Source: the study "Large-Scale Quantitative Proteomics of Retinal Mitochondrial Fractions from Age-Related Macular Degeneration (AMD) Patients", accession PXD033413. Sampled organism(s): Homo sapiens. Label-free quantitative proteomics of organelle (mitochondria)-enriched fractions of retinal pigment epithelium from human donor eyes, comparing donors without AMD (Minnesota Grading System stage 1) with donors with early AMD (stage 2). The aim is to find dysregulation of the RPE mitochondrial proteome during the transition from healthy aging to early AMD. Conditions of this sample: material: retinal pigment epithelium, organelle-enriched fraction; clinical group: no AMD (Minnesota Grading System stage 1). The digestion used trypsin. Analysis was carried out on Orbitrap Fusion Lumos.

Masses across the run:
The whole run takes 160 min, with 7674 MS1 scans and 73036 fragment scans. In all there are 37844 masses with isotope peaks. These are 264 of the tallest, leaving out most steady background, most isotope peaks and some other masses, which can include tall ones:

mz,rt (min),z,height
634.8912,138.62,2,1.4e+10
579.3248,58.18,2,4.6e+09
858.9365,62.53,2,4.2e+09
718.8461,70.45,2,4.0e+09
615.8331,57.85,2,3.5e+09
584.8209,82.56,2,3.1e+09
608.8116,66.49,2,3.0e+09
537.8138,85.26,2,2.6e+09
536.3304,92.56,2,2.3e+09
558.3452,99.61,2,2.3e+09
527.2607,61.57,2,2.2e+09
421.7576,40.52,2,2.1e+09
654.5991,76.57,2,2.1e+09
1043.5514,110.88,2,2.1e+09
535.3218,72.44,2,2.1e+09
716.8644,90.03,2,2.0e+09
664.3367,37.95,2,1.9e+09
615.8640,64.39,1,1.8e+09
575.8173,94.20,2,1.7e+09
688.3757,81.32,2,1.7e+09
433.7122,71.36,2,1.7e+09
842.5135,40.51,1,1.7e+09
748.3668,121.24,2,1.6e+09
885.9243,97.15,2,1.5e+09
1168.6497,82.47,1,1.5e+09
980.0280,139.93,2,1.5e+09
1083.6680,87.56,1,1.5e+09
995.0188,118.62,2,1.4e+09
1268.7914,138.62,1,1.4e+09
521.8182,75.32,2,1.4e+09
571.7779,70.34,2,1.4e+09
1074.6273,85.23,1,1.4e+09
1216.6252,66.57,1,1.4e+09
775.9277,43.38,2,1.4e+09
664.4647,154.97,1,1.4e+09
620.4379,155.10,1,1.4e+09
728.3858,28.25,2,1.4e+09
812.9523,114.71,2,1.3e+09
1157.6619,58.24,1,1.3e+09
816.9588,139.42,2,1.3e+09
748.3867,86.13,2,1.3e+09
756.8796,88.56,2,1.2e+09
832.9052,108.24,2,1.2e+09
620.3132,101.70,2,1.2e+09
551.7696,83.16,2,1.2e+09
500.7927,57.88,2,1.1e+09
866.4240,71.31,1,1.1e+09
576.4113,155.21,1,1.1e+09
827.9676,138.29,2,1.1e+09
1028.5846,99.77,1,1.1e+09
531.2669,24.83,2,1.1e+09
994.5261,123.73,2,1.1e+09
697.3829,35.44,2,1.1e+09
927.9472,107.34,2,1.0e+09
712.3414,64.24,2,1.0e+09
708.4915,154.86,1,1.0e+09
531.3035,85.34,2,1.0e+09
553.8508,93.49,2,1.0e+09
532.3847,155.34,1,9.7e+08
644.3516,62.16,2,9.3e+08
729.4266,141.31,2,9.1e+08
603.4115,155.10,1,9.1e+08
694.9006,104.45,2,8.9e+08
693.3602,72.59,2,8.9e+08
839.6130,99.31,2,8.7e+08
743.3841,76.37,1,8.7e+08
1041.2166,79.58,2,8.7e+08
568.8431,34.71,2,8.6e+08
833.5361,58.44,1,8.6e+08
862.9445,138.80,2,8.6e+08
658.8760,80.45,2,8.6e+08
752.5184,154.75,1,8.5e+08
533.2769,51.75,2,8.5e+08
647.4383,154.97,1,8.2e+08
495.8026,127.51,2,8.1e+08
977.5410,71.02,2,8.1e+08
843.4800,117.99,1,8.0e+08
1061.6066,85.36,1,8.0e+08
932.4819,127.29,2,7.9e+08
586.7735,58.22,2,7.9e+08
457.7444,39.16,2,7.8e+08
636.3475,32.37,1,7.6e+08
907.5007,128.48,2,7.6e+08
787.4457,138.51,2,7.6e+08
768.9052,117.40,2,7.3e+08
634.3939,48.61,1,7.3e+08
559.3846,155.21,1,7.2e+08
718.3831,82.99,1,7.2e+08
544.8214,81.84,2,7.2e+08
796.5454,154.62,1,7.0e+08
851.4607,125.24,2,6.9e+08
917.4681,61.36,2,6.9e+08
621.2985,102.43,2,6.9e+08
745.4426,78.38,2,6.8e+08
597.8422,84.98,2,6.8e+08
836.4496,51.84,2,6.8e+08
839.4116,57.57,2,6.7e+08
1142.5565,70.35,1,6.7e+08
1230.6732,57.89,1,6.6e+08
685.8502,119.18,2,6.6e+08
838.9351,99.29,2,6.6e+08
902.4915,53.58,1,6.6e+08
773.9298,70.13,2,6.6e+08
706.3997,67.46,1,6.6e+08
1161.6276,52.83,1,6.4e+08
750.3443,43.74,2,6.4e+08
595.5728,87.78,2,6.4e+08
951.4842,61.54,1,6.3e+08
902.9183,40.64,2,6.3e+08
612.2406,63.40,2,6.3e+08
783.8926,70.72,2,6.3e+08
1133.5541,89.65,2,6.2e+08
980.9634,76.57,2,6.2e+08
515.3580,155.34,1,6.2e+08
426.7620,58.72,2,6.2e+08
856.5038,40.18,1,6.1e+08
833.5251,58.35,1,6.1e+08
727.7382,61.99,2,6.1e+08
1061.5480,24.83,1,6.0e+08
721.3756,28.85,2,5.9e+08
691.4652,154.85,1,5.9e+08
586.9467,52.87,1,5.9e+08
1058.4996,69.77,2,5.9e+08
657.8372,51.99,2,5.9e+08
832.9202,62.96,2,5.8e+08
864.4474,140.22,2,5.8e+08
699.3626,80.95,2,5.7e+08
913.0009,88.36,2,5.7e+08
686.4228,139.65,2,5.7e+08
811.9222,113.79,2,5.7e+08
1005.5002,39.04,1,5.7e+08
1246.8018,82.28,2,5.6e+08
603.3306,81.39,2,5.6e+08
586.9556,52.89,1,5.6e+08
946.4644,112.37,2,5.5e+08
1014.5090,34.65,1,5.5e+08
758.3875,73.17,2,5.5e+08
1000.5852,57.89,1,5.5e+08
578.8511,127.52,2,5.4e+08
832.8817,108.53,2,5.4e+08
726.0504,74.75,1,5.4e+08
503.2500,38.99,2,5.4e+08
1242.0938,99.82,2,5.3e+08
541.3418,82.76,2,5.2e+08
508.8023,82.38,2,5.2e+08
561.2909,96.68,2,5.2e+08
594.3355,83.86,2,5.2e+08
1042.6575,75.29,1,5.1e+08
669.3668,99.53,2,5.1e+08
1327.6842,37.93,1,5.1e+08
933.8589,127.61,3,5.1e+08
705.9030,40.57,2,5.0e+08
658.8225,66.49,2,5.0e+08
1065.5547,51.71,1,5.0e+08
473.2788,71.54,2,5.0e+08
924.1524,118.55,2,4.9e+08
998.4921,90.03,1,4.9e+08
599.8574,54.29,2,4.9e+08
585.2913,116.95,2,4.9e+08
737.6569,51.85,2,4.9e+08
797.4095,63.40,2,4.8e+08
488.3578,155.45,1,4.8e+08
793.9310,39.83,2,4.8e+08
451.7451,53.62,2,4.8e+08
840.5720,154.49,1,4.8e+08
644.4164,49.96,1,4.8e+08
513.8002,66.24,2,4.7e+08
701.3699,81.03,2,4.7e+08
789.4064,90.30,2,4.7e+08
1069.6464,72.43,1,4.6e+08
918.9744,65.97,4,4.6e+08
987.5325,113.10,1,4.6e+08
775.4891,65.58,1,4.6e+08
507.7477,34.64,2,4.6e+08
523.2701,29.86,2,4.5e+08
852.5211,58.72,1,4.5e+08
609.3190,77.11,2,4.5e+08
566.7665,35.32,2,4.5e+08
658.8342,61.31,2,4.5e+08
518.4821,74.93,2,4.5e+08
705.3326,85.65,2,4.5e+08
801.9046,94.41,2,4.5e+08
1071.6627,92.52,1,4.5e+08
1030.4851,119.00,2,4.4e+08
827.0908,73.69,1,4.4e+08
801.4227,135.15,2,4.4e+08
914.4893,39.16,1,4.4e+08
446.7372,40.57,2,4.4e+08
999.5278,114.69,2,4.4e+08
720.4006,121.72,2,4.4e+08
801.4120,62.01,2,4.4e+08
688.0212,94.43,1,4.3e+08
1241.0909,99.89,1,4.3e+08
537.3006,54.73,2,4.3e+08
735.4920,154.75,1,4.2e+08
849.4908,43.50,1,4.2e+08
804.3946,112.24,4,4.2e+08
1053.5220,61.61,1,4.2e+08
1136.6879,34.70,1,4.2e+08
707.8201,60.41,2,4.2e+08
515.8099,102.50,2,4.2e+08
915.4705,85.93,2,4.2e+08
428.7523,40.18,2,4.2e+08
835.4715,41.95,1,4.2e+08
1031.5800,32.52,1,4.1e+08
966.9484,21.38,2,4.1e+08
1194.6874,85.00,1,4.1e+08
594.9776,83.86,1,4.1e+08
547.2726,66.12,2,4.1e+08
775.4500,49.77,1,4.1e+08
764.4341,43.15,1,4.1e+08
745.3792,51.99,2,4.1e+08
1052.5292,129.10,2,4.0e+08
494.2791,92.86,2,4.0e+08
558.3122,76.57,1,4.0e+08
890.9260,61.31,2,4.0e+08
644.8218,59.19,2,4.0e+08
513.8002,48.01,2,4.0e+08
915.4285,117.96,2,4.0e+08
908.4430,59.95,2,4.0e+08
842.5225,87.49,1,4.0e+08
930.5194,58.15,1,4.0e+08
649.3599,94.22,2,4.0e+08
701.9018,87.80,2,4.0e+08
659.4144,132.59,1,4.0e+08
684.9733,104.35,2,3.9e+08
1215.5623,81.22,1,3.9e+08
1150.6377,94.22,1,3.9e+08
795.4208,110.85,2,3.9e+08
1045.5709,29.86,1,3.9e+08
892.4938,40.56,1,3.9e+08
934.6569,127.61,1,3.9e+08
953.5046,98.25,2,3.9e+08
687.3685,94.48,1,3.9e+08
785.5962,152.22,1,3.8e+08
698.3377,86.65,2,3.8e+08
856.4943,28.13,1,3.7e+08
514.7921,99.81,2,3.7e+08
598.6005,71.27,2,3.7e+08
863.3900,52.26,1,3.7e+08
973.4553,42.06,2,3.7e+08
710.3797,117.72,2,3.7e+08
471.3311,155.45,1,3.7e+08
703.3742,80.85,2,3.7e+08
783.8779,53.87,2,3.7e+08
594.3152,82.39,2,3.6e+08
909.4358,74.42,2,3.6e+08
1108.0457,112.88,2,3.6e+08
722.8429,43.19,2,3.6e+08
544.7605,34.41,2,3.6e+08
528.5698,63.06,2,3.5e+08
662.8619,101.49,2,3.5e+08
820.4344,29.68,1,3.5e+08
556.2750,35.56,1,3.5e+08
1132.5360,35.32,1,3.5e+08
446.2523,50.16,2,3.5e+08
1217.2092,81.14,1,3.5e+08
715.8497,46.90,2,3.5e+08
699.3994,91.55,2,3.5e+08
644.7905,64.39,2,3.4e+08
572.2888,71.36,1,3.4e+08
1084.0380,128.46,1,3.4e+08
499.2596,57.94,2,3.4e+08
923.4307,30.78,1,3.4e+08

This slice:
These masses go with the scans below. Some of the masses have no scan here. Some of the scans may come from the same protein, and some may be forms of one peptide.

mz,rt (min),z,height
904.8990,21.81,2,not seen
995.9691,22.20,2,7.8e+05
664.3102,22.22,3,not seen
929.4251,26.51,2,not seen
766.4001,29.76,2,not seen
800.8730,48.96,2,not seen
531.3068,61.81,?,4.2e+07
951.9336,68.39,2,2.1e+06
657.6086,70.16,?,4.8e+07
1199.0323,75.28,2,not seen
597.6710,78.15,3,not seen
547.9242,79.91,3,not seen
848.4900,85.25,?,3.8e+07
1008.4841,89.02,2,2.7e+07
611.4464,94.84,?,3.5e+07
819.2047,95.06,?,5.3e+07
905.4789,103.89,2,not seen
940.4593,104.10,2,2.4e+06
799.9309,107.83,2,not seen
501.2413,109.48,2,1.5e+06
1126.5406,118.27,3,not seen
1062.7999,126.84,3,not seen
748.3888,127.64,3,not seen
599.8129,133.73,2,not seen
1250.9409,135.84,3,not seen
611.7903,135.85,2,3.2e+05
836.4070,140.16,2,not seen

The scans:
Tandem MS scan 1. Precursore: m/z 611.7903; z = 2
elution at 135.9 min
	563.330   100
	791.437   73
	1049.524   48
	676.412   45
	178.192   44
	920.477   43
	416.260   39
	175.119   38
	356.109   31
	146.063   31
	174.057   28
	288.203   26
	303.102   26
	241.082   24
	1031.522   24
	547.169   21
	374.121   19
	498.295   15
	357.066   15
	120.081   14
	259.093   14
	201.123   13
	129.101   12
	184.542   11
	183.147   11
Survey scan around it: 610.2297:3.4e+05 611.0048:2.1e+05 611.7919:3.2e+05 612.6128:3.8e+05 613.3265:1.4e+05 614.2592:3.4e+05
Suggested sequence: [Acetyl]-MEEDLFQLR (prob. 99%)
Ions assigned: 120.081 (imm. F), 146.063 (a1), 174.057 (b1), 175.119 (y1), 241.082 (int. EE-H2O), 259.093 (int. EE), 288.203 (y2), 303.102 (b2), 356.109 (int. EED-H2O), 374.121 (int. EED), 416.260 (y3), 547.169 (b4), 563.330 (y4), 676.412 (y5), 791.437 (y6), 920.477 (y7), 1031.522 (y8-H2O), 1049.524 (y8)

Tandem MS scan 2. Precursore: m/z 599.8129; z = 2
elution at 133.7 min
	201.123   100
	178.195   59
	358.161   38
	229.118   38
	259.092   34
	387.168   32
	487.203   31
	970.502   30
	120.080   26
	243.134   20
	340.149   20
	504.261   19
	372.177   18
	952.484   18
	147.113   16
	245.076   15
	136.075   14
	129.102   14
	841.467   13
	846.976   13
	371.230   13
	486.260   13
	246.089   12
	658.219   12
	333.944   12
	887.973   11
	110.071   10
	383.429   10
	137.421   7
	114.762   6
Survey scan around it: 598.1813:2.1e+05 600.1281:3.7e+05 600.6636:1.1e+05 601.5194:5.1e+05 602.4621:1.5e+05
Suggested sequence: DIEEIID[Dehydrated]ELK (prob. 55%); alternatively DIEEIIDE[Dehydrated]LK (prob. 35%)
The peaks do not settle the modification site.
Ions assigned, taking the likeliest candidate: 129.102 (y1-H2O), 147.113 (y1), 201.123 (a2), 229.118 (b2), 243.134 (int. IE), 259.092 (int. EE), 340.149 (b3-H2O), 358.161 (b3), 371.230 (y3-H2O), 372.177 (int. IEE), 486.260 (y4), 487.203 (b4), 841.467 (y7), 970.502 (y8)

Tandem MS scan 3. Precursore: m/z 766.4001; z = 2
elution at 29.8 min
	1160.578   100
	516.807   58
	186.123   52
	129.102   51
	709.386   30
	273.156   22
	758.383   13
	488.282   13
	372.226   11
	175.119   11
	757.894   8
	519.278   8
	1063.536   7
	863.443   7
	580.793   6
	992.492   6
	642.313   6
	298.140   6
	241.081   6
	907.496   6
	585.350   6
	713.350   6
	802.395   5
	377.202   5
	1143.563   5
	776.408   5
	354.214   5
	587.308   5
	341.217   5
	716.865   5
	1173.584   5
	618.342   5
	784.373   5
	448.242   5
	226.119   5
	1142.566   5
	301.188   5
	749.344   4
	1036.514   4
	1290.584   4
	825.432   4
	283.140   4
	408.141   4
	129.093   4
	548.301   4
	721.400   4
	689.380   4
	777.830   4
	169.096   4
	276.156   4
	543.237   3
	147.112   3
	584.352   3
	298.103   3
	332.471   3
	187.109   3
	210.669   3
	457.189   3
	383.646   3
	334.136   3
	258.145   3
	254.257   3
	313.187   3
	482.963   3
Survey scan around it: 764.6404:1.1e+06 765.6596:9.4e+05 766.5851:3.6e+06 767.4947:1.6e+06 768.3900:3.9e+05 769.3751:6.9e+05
Suggested sequence: KKDNEEVVLSENK (prob. 70%)
Ions assigned: 129.102 (y1-H2O), 147.112 (y1), 354.214 (b3-H2O), 372.226 (b3), 519.278 (b9-H2O 2+), 580.793 (y10 2+), 689.380 (y6), 757.894 (parent-NH3 2+), 1142.566 (y10-H2O), 1143.563 (y10-NH3), 1160.578 (y10)

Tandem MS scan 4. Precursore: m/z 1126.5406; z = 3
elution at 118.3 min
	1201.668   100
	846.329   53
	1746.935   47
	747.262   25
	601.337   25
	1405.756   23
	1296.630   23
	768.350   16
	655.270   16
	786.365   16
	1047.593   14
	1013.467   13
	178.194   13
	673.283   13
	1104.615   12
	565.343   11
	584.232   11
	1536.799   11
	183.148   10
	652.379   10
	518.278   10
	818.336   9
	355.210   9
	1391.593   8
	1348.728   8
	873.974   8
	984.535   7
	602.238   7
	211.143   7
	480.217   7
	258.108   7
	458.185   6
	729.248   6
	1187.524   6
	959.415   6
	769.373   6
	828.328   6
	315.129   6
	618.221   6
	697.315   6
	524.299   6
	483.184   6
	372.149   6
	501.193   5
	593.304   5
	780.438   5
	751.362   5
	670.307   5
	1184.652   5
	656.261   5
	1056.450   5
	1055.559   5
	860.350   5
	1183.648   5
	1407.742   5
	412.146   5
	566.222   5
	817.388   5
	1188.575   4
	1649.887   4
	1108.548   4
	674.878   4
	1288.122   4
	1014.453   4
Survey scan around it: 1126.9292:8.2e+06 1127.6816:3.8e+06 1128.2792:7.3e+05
Suggested sequence: ATEGGGEALPSGSEC[Carbamidomethyl]EVPLMGFPGPGLQSPLHAK (prob. 90%)
Ions assigned: 183.148 (int. LP-CO), 211.143 (int. LP), 258.108 (int. GEA), 315.129 (int. GGEA), 355.210 (y3), 458.185 (int. PSGSE), 524.299 (y10 2+), 565.343 (y5), 584.232 (b7-H2O), 601.337 (y12 2+), 602.238 (b7), 618.221 (int. PSGSEC[Carbamidomethyl]), 652.379 (y6), 655.270 (b8-H2O), 673.283 (b8), 674.878 (y13 2+), 768.350 (b9-H2O), 780.438 (y7), 786.365 (b9), 873.974 (y17 2+), 1047.593 (y10), 1104.615 (y11), 1183.648 (y12-H2O), 1184.652 (y12-NH3), 1201.668 (y12), 1288.122 (y25-NH3 2+), 1296.630 (y25 2+), 1348.728 (y13), 1405.756 (y14), 1536.799 (y15), 1649.887 (y16), 1746.935 (y17)

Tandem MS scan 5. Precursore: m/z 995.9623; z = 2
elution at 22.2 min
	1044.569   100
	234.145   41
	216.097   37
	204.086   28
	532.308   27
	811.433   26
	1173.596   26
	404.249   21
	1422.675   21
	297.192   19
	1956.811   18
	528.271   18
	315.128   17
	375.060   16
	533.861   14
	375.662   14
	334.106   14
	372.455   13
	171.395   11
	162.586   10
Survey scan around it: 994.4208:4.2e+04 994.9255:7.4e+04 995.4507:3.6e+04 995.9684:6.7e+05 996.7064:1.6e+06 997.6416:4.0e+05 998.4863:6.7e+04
Suggested sequence: SQSEEQEEPAKTDQAVSK (prob. 90%)
Ions assigned: 216.097 (b2), 234.145 (y2), 297.192 (int. PAK), 315.128 (int. DQA), 404.249 (y4), 532.308 (y5), 1044.569 (y10), 1173.596 (y11)

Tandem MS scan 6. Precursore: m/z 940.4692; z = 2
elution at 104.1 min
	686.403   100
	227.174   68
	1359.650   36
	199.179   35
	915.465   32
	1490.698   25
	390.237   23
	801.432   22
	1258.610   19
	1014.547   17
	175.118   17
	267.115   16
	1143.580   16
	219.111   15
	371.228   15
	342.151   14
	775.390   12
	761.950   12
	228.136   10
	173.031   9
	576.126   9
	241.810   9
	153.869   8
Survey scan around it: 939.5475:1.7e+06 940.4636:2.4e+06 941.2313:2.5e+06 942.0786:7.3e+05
Suggested sequence: ILYMTDEVNDPS[Formyl]LTIK (prob. 55%); alternatively ILYMTDEVNDPSLT[Formyl]IK (prob. 30%)
The peaks do not settle the modification site.
Ions assigned, taking the likeliest candidate: 199.179 (a2), 227.174 (b2), 390.237 (b3), 686.403 (y6), 801.432 (y7), 915.465 (y8), 1014.547 (y9), 1143.580 (y10), 1258.610 (y11), 1359.650 (y12), 1490.698 (y13)

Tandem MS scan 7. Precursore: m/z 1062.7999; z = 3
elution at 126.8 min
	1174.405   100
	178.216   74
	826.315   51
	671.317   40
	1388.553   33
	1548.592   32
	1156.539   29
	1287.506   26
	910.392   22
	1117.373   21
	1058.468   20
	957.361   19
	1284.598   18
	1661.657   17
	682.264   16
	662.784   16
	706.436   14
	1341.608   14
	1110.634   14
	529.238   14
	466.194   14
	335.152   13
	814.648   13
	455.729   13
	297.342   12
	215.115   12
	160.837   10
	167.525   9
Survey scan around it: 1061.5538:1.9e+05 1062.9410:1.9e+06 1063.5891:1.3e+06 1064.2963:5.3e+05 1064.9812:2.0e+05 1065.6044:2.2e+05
Suggested sequence: NDLNHSTQFVQGLALC[Carbamidomethyl]TLGC[Carbamidomethyl]MGSSEMC[Carbamidomethyl]R (prob. 99%)
Ions assigned: 335.152 (y2), 466.194 (y3), 529.238 (b9 2+), 671.317 (b12 2+), 682.264 (y5), 826.315 (y7), 910.392 (b8), 957.361 (y8), 1117.373 (y9), 1156.539 (b10), 1174.405 (y10), 1284.598 (b11), 1287.506 (y11), 1341.608 (b12), 1388.553 (y12), 1548.592 (y13), 1661.657 (y14)

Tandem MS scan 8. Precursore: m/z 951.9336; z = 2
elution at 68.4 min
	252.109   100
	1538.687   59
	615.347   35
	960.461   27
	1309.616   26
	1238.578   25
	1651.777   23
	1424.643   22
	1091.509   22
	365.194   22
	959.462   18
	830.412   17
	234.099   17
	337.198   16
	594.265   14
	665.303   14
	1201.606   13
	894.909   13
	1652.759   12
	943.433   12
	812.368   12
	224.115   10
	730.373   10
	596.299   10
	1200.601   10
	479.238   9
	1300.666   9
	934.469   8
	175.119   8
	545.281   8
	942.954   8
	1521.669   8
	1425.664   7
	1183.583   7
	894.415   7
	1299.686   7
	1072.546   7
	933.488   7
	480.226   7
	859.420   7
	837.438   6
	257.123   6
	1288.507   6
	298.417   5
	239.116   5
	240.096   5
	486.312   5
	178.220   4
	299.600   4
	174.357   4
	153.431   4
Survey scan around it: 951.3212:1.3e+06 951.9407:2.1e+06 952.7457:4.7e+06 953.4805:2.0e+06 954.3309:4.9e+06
Suggested sequence: GGHINDAFMTEDERLTP (prob. 99%)
Ions assigned: 224.115 (a3), 234.099 (b3-H2O), 252.109 (b3), 337.198 (a4), 365.194 (b4), 479.238 (b5), 486.312 (y4), 594.265 (b6), 615.347 (y5), 665.303 (b7), 730.373 (y6), 812.368 (b8), 859.420 (y7), 894.415 (b16 2+), 894.909 (y15 2+), 943.433 (parent-NH3 2+), 960.461 (y8), 1091.509 (y9), 1238.578 (y10), 1309.616 (y11), 1424.643 (y12), 1521.669 (y13-NH3), 1538.687 (y13), 1651.777 (y14)

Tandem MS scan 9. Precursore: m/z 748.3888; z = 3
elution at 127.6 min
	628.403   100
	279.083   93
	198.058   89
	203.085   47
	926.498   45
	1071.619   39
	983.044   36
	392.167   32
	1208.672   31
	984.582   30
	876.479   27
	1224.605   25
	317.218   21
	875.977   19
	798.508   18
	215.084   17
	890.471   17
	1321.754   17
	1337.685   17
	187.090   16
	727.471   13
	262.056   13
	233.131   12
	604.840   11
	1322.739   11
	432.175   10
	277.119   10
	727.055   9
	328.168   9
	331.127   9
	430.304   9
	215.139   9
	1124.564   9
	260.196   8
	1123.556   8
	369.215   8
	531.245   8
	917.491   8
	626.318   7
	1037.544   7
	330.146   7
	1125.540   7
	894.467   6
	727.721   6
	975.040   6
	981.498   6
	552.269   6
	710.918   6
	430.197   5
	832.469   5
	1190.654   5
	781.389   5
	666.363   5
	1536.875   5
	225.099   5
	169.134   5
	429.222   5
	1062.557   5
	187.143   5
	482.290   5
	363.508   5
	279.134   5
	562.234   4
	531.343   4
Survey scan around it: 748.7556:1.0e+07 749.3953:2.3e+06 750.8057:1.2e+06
Suggested sequence: MM[Oxidation]ITSQDVLHSWAVPTLGLK (prob. 85%); alternatively M[Oxidation]MITSQDVLHSWAVPTLGLK (prob. 15%)
The peaks do not settle the modification site.
Ions assigned, taking the likeliest candidate: 187.143 (int. IT-CO), 215.084 (b2-CH4SO), 215.139 (int. IT), 225.099 (int. HS), 260.196 (y2), 279.083 (b2), 317.218 (y3), 328.168 (b3-CH4SO), 331.127 (int. SQD), 369.215 (int. AVPT), 392.167 (b3), 430.304 (y4), 432.175 (int. TSQD), 562.234 (b5-H2O), 604.840 (y11 2+), 628.403 (y6), 710.918 (y13 2+), 727.055 (parent-CH4SO 3+), 727.471 (y7), 798.508 (y8), 832.469 (y15 2+), 875.977 (y16 2+), 876.479 (y16 2+ isotope), 917.491 (y17-H2O 2+), 926.498 (y17 2+), 983.044 (y18 2+), 984.582 (y9), 1071.619 (y10), 1208.672 (y11), 1321.754 (y12)

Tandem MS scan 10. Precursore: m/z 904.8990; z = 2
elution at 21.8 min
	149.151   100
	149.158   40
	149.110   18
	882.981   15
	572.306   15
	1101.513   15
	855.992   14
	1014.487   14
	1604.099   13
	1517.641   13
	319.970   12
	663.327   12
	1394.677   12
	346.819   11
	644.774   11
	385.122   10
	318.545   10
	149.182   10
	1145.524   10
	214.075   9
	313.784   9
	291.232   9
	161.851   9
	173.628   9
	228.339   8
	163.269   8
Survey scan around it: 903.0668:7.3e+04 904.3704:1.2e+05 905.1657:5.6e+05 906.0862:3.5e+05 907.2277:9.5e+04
Suggested sequence: YKDDADSPTEDGDKPR (prob. 90%)
Ions assigned: 572.306 (y5), 1014.487 (y9), 1101.513 (y10), 1517.641 (y14)

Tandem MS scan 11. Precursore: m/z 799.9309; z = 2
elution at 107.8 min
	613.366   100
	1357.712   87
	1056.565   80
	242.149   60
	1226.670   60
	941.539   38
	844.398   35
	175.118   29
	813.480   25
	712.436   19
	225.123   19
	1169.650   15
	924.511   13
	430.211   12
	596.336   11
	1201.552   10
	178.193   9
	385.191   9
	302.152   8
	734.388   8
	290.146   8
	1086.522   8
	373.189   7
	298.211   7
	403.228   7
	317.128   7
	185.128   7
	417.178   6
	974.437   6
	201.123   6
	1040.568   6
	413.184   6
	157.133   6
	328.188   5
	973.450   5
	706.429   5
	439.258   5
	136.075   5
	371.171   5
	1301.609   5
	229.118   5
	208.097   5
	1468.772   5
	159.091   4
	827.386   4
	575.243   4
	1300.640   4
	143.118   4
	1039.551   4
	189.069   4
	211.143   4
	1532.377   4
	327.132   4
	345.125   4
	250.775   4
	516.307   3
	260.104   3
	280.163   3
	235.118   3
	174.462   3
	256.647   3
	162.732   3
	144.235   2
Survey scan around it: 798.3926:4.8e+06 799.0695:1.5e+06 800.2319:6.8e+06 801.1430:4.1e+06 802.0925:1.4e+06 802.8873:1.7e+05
Suggested sequence: IQMGIDQTVPLLDR (prob. 99%)
Ions assigned: 175.118 (y1), 189.069 (int. MG), 201.123 (int. TV), 211.143 (int. PL), 225.123 (b2-NH3), 229.118 (int. ID), 242.149 (b2), 260.104 (int. QM), 290.146 (y2), 302.152 (int. MGI), 317.128 (int. QMG), 373.189 (b3), 403.228 (y3), 413.184 (b4-NH3), 417.178 (int. MGID), 430.211 (b4), 516.307 (y4), 596.336 (y5-NH3), 613.366 (y5), 712.436 (y6), 734.388 (y13-H2O 2+), 813.480 (y7), 924.511 (y8-NH3), 941.539 (y8), 1056.565 (y9), 1169.650 (y10), 1226.670 (y11), 1357.712 (y12)

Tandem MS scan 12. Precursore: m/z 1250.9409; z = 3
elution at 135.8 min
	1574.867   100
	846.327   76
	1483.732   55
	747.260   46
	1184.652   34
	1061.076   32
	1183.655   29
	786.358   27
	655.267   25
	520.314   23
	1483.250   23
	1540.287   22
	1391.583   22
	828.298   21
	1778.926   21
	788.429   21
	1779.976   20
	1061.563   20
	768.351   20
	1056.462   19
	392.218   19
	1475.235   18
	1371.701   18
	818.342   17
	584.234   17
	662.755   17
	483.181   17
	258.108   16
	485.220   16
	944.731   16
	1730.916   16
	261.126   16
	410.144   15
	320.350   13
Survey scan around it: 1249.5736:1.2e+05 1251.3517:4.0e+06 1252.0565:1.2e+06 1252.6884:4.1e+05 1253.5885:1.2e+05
Compared with scan 4, the neutral mass is about 373.20 Da heavier. Recurring here: scan 4's b9. Shifted by that mass, divided by the ion's charge: that scan's y12 to 1574.867 (y15 here), y14 to 1778.926 (y17 here), y25 2+ to 1483.250 (y28 2+ here).
Suggested sequence: ATEGGGEALPSGSEC[Carbamidomethyl]EVPLMGFPGPGLQSPLHAKPYI (prob. 60%)
Ions assigned: 258.108 (int. GEA), 392.218 (y3), 520.314 (y4), 584.234 (b7-H2O), 655.267 (b8-H2O), 768.351 (b9-H2O), 786.358 (b9), 1483.250 (y28 2+), 1574.867 (y15), 1778.926 (y17)

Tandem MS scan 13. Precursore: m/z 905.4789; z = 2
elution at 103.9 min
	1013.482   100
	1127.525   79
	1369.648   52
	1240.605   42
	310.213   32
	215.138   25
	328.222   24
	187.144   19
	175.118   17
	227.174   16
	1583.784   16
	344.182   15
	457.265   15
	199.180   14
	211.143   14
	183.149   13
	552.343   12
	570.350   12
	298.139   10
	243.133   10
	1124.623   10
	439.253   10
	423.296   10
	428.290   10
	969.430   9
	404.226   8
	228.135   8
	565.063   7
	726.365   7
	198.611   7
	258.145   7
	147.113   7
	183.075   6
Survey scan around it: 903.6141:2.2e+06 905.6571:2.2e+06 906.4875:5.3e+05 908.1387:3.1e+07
Suggested sequence: LITIEINPD[Dehydrated]C[Carbamidomethyl]AAITQR (prob. 85%)
Ions assigned: 175.118 (y1), 187.144 (int. IT-CO), 199.180 (a2), 215.138 (int. IT), 227.174 (b2), 228.135 (int. IN), 243.133 (int. IE), 310.213 (b3-H2O), 328.222 (b3), 344.182 (int. TIE), 404.226 (y3), 423.296 (b4-H2O), 457.265 (int. ITIE), 552.343 (b5-H2O), 570.350 (b5), 1013.482 (y9), 1127.525 (y10), 1240.605 (y11), 1369.648 (y12), 1583.784 (y14)

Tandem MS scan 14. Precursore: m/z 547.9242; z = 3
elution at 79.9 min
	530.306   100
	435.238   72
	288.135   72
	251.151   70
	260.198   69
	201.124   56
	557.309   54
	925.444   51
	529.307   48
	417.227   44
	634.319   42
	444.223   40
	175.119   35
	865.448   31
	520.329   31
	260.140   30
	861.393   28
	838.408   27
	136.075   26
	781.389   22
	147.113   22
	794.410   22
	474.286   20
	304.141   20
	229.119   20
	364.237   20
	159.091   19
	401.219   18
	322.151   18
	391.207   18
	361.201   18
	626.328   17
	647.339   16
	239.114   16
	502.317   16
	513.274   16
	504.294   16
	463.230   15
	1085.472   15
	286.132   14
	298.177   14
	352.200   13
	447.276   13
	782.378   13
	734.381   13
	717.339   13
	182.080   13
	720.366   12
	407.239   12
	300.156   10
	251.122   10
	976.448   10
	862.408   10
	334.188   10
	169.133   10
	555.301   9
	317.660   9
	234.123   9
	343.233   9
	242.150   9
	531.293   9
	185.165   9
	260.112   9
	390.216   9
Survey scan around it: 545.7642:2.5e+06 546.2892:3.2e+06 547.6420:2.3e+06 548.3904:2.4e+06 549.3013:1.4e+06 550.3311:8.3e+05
Suggested sequence: RGETLC[Carbamidomethyl]SGFC[Carbamidomethyl]LWR (prob. 99%)
Ions assigned: 159.091 (imm. W), 175.119 (y1), 317.660 (y4 2+), 361.201 (y2), 444.223 (b4), 474.286 (y3), 557.309 (b5), 634.319 (y4), 717.339 (b6), 781.389 (y5), 838.408 (y6), 861.393 (b8), 925.444 (y7), 1085.472 (y8)

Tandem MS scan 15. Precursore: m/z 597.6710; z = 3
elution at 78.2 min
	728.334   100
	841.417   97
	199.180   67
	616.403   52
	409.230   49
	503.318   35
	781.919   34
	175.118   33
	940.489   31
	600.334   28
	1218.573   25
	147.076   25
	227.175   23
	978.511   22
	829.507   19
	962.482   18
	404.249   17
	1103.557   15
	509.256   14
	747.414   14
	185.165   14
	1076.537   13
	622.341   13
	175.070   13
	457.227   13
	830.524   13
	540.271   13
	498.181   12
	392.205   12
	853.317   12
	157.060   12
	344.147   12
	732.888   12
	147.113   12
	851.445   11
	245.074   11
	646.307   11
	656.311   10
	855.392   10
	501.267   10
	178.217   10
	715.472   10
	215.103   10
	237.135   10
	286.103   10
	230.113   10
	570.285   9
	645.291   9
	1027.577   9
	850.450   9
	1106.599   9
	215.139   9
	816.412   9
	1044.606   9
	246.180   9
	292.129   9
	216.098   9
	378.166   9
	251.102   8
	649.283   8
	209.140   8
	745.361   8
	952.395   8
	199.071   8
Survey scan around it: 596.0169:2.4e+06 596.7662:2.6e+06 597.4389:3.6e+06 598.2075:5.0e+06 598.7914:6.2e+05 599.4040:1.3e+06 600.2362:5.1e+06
Suggested sequence: KLGSDVFSQNVIVGTVK (prob. 99%)
Ions assigned: 147.113 (y1), 246.180 (y2), 404.249 (y4), 501.267 (b5), 503.318 (y5), 600.334 (b6), 616.403 (y6), 715.472 (y7), 829.507 (y8), 962.482 (b9), 1027.577 (y10-NH3), 1044.606 (y10), 1076.537 (b10)
Likely co-fragmented peptide: IIVDELKQEVISTSSK (3+, m/z 597.00): 227.175 (b2), 509.256 (y5), 622.341 (y6), 850.450 (y8), 978.511 (y9), 1106.599 (y10)

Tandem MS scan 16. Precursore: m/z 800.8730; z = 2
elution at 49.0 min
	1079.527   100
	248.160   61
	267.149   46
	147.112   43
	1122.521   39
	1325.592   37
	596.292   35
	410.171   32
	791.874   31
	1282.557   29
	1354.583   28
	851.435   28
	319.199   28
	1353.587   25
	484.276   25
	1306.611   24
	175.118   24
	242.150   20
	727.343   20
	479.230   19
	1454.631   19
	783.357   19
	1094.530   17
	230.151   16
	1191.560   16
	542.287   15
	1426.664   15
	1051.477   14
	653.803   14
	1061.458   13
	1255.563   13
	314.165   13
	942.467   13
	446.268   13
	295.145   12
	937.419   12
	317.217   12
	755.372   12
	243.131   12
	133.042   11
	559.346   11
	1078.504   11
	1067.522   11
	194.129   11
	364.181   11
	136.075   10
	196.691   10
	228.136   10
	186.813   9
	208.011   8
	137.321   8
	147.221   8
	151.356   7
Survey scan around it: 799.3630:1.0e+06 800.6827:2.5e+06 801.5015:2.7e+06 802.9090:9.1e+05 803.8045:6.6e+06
Suggested sequence: FFDLERENAC[Carbamidomethyl]ATK (prob. 99%)
Ions assigned: 133.042 (imm. C(cam)), 147.112 (y1), 230.151 (y2-H2O), 248.160 (y2), 267.149 (a2), 295.145 (b2), 319.199 (y3), 410.171 (b3), 479.230 (y4), 596.292 (y10 2+), 653.803 (y11 2+), 727.343 (y12 2+), 791.874 (parent-H2O 2+), 1051.477 (b8), 1061.458 (y9-NH3), 1078.504 (y9), 1094.530 (a9), 1122.521 (b9), 1191.560 (y10), 1282.557 (b10), 1306.611 (y11), 1325.592 (a11), 1353.587 (b11), 1354.583 (b11 isotope), 1454.631 (b12)

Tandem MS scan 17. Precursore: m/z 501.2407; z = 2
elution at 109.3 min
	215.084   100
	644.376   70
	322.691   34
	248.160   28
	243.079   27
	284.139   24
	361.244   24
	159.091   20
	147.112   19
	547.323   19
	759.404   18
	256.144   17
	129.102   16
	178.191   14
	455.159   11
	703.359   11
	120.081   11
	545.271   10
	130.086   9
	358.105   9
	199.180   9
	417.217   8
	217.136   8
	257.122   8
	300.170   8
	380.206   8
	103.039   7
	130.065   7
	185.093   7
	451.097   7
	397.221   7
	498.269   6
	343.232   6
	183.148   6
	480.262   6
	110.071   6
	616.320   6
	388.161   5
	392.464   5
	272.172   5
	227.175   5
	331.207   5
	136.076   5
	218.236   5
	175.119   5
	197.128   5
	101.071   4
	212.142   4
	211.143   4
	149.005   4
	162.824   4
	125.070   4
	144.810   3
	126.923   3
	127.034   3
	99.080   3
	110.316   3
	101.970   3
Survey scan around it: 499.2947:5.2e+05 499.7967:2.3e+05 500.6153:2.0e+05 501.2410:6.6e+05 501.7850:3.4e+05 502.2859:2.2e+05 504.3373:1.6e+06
Suggested sequence: C[Pyro-carbamidomethyl]VDPWLTK (prob. 75%)
Ions assigned: 129.102 (y1-H2O), 130.086 (y1-NH3), 147.112 (y1), 159.091 (imm. W), 215.084 (a2), 243.079 (b2), 248.160 (y2), 256.144 (int. PW-CO), 284.139 (int. PW), 300.170 (int. WL), 322.691 (y5 2+), 343.232 (y3-H2O), 358.105 (b3), 361.244 (y3), 380.206 (y6 2+), 397.221 (int. PWL), 455.159 (b4), 498.269 (int. PWLT), 547.323 (y4), 644.376 (y5), 759.404 (y6)

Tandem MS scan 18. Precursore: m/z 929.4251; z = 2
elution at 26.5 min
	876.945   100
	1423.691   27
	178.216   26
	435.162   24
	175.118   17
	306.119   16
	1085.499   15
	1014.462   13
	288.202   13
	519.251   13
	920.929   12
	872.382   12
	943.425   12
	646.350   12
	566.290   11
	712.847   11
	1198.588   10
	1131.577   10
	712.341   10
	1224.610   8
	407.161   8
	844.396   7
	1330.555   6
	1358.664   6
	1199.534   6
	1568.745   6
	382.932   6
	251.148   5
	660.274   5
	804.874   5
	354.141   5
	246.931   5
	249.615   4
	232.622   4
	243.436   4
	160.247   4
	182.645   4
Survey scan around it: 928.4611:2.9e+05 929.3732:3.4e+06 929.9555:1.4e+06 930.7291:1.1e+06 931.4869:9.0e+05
Suggested sequence: [Gln->pyro-Glu]-QGHEPQLAAAHTDGASER (prob. 99%)
Ions assigned: 175.118 (y1), 306.119 (b3), 354.141 (int. HTD), 435.162 (b4), 519.251 (y5), 660.274 (b6), 712.341 (y14 2+), 712.847 (y14 2+ isotope), 844.396 (b8), 872.382 (y8), 920.929 (parent-NH3 2+), 943.425 (y9), 1014.462 (y10), 1085.499 (y11), 1198.588 (y12), 1423.691 (y14)

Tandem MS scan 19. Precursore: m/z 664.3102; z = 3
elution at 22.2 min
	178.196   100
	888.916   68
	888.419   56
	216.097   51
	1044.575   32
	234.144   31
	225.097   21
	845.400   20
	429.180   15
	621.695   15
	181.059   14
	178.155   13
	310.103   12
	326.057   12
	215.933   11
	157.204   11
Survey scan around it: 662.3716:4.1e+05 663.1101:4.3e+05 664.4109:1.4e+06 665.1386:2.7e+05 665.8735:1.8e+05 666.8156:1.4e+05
Same neutral mass as scan 5, at another charge and at about the same time. Shared peaks include scan 5's b2, y2 and y10.
Suggested sequence: SQSEEQEEPAKTDQAVSK (prob. 60%)
Ions assigned: 216.097 (b2), 234.144 (y2), 888.419 (y16 2+), 888.916 (y16 2+ isotope), 1044.575 (y10)

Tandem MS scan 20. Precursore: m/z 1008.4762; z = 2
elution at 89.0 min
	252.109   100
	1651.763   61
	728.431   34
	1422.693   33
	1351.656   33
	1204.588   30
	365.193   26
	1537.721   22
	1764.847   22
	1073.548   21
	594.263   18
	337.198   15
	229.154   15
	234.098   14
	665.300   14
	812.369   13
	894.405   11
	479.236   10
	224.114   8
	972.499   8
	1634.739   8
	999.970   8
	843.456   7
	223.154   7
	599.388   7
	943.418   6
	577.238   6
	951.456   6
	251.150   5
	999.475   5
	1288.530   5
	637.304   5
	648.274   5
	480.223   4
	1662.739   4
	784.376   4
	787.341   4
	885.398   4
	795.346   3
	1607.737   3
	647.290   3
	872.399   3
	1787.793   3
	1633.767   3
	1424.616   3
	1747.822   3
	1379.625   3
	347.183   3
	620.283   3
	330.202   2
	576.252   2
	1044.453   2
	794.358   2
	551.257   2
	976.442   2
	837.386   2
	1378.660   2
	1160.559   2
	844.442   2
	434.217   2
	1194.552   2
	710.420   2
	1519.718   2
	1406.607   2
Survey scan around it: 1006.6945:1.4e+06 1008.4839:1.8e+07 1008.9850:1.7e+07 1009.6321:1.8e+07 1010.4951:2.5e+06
Relative to scan 8, the neutral mass is about 113.09 Da heavier. Recurring here: that scan's b3, b4, b5, b6, b7, b8 and b16 2+. Shifted by that mass: scan 8's y4 to 599.388 (y5 here), y5 to 728.431 (y6 here), y6 to 843.456 (y7 here), y7 to 972.499 (y8 here), y8 to 1073.548 (y9 here).
Suggested sequence: GGHINDAFMTEDERLTPL (prob. 99%)
Ions assigned: 223.154 (int. HI-CO), 224.114 (a3), 229.154 (y2), 234.098 (b3-H2O), 251.150 (int. HI), 252.109 (b3), 330.202 (y3), 337.198 (a4), 347.183 (b4-H2O), 365.193 (b4), 479.236 (b5), 480.223 (int. HIND), 576.252 (b6-H2O), 577.238 (b6-NH3), 594.263 (b6), 599.388 (y5), 637.304 (a7), 647.290 (b7-H2O), 648.274 (b7-NH3), 665.300 (b7), 710.420 (y6-H2O), 728.431 (y6), 784.376 (a8), 787.341 (b14 2+), 794.358 (b8-H2O), 795.346 (b8-NH3), 812.369 (b8), 843.456 (y7), 885.398 (b16-H2O 2+), 894.405 (b16 2+), 943.418 (b9), 951.456 (y16 2+), 972.499 (y8), 999.475 (parent-H2O 2+), 999.970 (parent-NH3 2+), 1044.453 (b10), 1073.548 (y9), 1204.588 (y10), 1288.530 (b12), 1351.656 (y11), 1422.693 (y12), 1519.718 (y13-H2O), 1537.721 (y13), 1633.767 (y14-H2O), 1634.739 (y14-NH3), 1651.763 (y14), 1747.822 (y15-NH3), 1764.847 (y15), 1787.793 (b16)

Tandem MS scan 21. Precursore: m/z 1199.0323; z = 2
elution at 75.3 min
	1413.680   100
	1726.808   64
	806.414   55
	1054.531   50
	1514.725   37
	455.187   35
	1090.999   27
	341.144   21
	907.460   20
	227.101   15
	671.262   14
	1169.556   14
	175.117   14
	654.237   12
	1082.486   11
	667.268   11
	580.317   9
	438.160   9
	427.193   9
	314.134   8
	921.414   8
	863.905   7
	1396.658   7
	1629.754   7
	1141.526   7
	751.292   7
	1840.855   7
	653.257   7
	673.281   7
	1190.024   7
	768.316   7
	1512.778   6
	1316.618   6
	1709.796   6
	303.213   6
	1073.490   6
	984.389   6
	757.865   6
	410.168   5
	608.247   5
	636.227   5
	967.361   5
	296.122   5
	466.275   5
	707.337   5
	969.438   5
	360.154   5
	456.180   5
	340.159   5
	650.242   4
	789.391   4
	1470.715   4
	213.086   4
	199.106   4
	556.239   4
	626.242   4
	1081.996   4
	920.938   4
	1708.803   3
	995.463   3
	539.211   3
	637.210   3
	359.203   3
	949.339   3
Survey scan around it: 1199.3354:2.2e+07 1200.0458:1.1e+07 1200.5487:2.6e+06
Suggested sequence: DTPENNPDTPFDFTPENYKR (prob. 99%)
Ions assigned: 175.117 (y1), 199.106 (int. TP), 213.086 (int. PD), 227.101 (int. PE), 296.122 (b3-H2O), 303.213 (y2), 314.134 (b3), 341.144 (int. PEN), 360.154 (int. PFD), 410.168 (int. FDF), 455.187 (int. PENN), 466.275 (y3), 539.211 (b5-H2O), 580.317 (y4), 653.257 (b6-H2O), 654.237 (b6-NH3), 667.268 (int. PENNPD), 671.262 (b6), 673.281 (int. PDTPFD), 707.337 (y11 2+), 751.292 (b7-NH3), 757.865 (y12 2+), 768.316 (b7), 789.391 (y6-NH3), 806.414 (y6), 863.905 (y14 2+), 907.460 (y7), 920.938 (y15 2+), 967.361 (b9-NH3), 969.438 (y16-NH3 2+), 984.389 (b9), 1054.531 (y8), 1081.996 (y18-H2O 2+), 1082.486 (y18-NH3 2+), 1090.999 (y18 2+), 1141.526 (y19 2+), 1169.556 (y9), 1190.024 (parent-H2O 2+), 1316.618 (y10), 1396.658 (y11-NH3), 1413.680 (y11), 1514.725 (y12), 1629.754 (y13), 1708.803 (y14-H2O), 1709.796 (y14-NH3), 1726.808 (y14), 1840.855 (y15)

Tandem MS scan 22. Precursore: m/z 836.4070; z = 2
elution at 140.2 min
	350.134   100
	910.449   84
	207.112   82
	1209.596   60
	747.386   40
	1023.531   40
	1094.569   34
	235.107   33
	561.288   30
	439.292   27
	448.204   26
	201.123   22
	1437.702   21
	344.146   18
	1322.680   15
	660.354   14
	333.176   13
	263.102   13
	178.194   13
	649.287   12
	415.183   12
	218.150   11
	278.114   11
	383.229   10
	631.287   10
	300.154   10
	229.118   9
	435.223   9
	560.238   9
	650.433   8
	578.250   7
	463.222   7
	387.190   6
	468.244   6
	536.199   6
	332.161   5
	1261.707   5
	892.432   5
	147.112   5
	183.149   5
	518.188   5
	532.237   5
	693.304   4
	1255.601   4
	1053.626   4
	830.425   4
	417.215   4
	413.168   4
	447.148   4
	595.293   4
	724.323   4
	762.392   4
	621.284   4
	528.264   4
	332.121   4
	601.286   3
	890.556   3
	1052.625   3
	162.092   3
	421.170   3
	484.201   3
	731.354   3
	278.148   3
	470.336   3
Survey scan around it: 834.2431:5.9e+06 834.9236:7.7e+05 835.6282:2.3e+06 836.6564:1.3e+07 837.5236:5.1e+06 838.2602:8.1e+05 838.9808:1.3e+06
Suggested sequence: SFDIDAIYSVIDDAK (prob. 99%)
Ions assigned: 147.112 (y1), 201.123 (y2-NH3), 207.112 (a2), 218.150 (y2), 229.118 (int. DI), 235.107 (b2), 263.102 (int. FD), 300.154 (int. IDA), 332.121 (b3-H2O), 333.176 (y3), 344.146 (int. DID), 350.134 (b3), 415.183 (int. DIDA), 435.223 (a4), 448.204 (y4), 463.222 (b4), 560.238 (b5-H2O), 561.288 (y5), 578.250 (b5), 621.284 (a6), 649.287 (b6), 660.354 (y6), 747.386 (y7), 892.432 (y8-H2O), 910.449 (y8), 1023.531 (y9), 1094.569 (y10), 1209.596 (y11), 1322.680 (y12), 1437.702 (y13)

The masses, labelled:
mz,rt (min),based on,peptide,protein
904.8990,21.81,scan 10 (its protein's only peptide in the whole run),YKDDADSPTEDGDKPR,MGRN1 (rests on one peptide)
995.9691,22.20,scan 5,SQSEEQEEPAKTDQAVSK,PNPLA8
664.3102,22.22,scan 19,SQSEEQEEPAKTDQAVSK (uncertain),"PNPLA8, if the peptide is right"
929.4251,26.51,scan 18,[Gln->pyro-Glu]-QGHEPQLAAAHTDGASER,TCIRG1
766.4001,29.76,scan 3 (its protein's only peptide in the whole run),KKDNEEVVLSENK (uncertain),"CENPQ, if the peptide is right (rests on one peptide)"
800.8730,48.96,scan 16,FFDLERENAC[Carbamidomethyl]ATK,PLD5
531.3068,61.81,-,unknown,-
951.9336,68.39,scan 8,GGHINDAFMTEDERLTP,CLTRN
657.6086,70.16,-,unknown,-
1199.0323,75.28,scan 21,DTPENNPDTPFDFTPENYKR,NDUFV2
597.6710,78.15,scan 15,KLGSDVFSQNVIVGTVK,PNPLA8
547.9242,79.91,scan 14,RGETLC[Carbamidomethyl]SGFC[Carbamidomethyl]LWR,ACOT11
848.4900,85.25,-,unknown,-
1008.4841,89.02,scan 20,GGHINDAFMTEDERLTPL,CLTRN
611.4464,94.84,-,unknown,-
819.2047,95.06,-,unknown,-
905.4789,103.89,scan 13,LITIEINPD[Dehydrated]C[Carbamidomethyl]AAITQR,COMT
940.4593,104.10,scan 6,ILYMTDEVNDPS[Formyl]LTIK (site uncertain),MT-CO2
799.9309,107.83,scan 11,IQMGIDQTVPLLDR,BORCS5
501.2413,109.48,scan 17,C[Pyro-carbamidomethyl]VDPWLTK (uncertain),"RNF13, if the peptide is right"
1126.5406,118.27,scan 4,ATEGGGEALPSGSEC[Carbamidomethyl]EVPLMGFPGPGLQSPLHAK,VASN
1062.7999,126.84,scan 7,NDLNHSTQFVQGLALC[Carbamidomethyl]TLGC[Carbamidomethyl]MGSSEMC[Carbamidomethyl]R,AP1G1
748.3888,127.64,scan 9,MM[Oxidation]ITSQDVLHSWAVPTLGLK (site uncertain),MT-CO2
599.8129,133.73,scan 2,DIEEIID[Dehydrated]ELK (site uncertain),NDUFV2
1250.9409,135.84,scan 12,ATEGGGEALPSGSEC[Carbamidomethyl]EVPLMGFPGPGLQSPLHAKPYI (uncertain),"VASN, if the peptide is right"
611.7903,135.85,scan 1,[Acetyl]-MEEDLFQLR,SVOP
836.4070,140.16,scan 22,SFDIDAIYSVIDDAK,PLD5

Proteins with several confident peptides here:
- Scans 2 and 21: 2 peptides of NADH dehydrogenase [ubiquinone] flavoprotein 2, mitochondrial (NDUFV2, P19404). These scans cover residues 43-62 and 200-209 of its 249 residues.
- Scans 5 and 15: 2 peptides of Calcium-independent phospholipase A2-gamma (PNPLA8, Q9NP80). These scans cover residues 319-336 and 508-524 of its 782 residues. Scan 19 may belong here too.
- Scans 6 and 9: 2 peptides of Cytochrome c oxidase subunit 2 (MT-CO2, P00403). These scans cover residues 83-98 and 152-171 of its 227 residues.
- Scans 8 and 20: 2 peptides of Collectrin (CLTRN, Q9HBJ8). These scans cover residues 205-222 of its 222 residues.
- Scans 16 and 22: 2 peptides of Inactive phospholipase D5 (PLD5, Q8N7P1). These scans cover residues 323-337 and 415-427 of its 536 residues.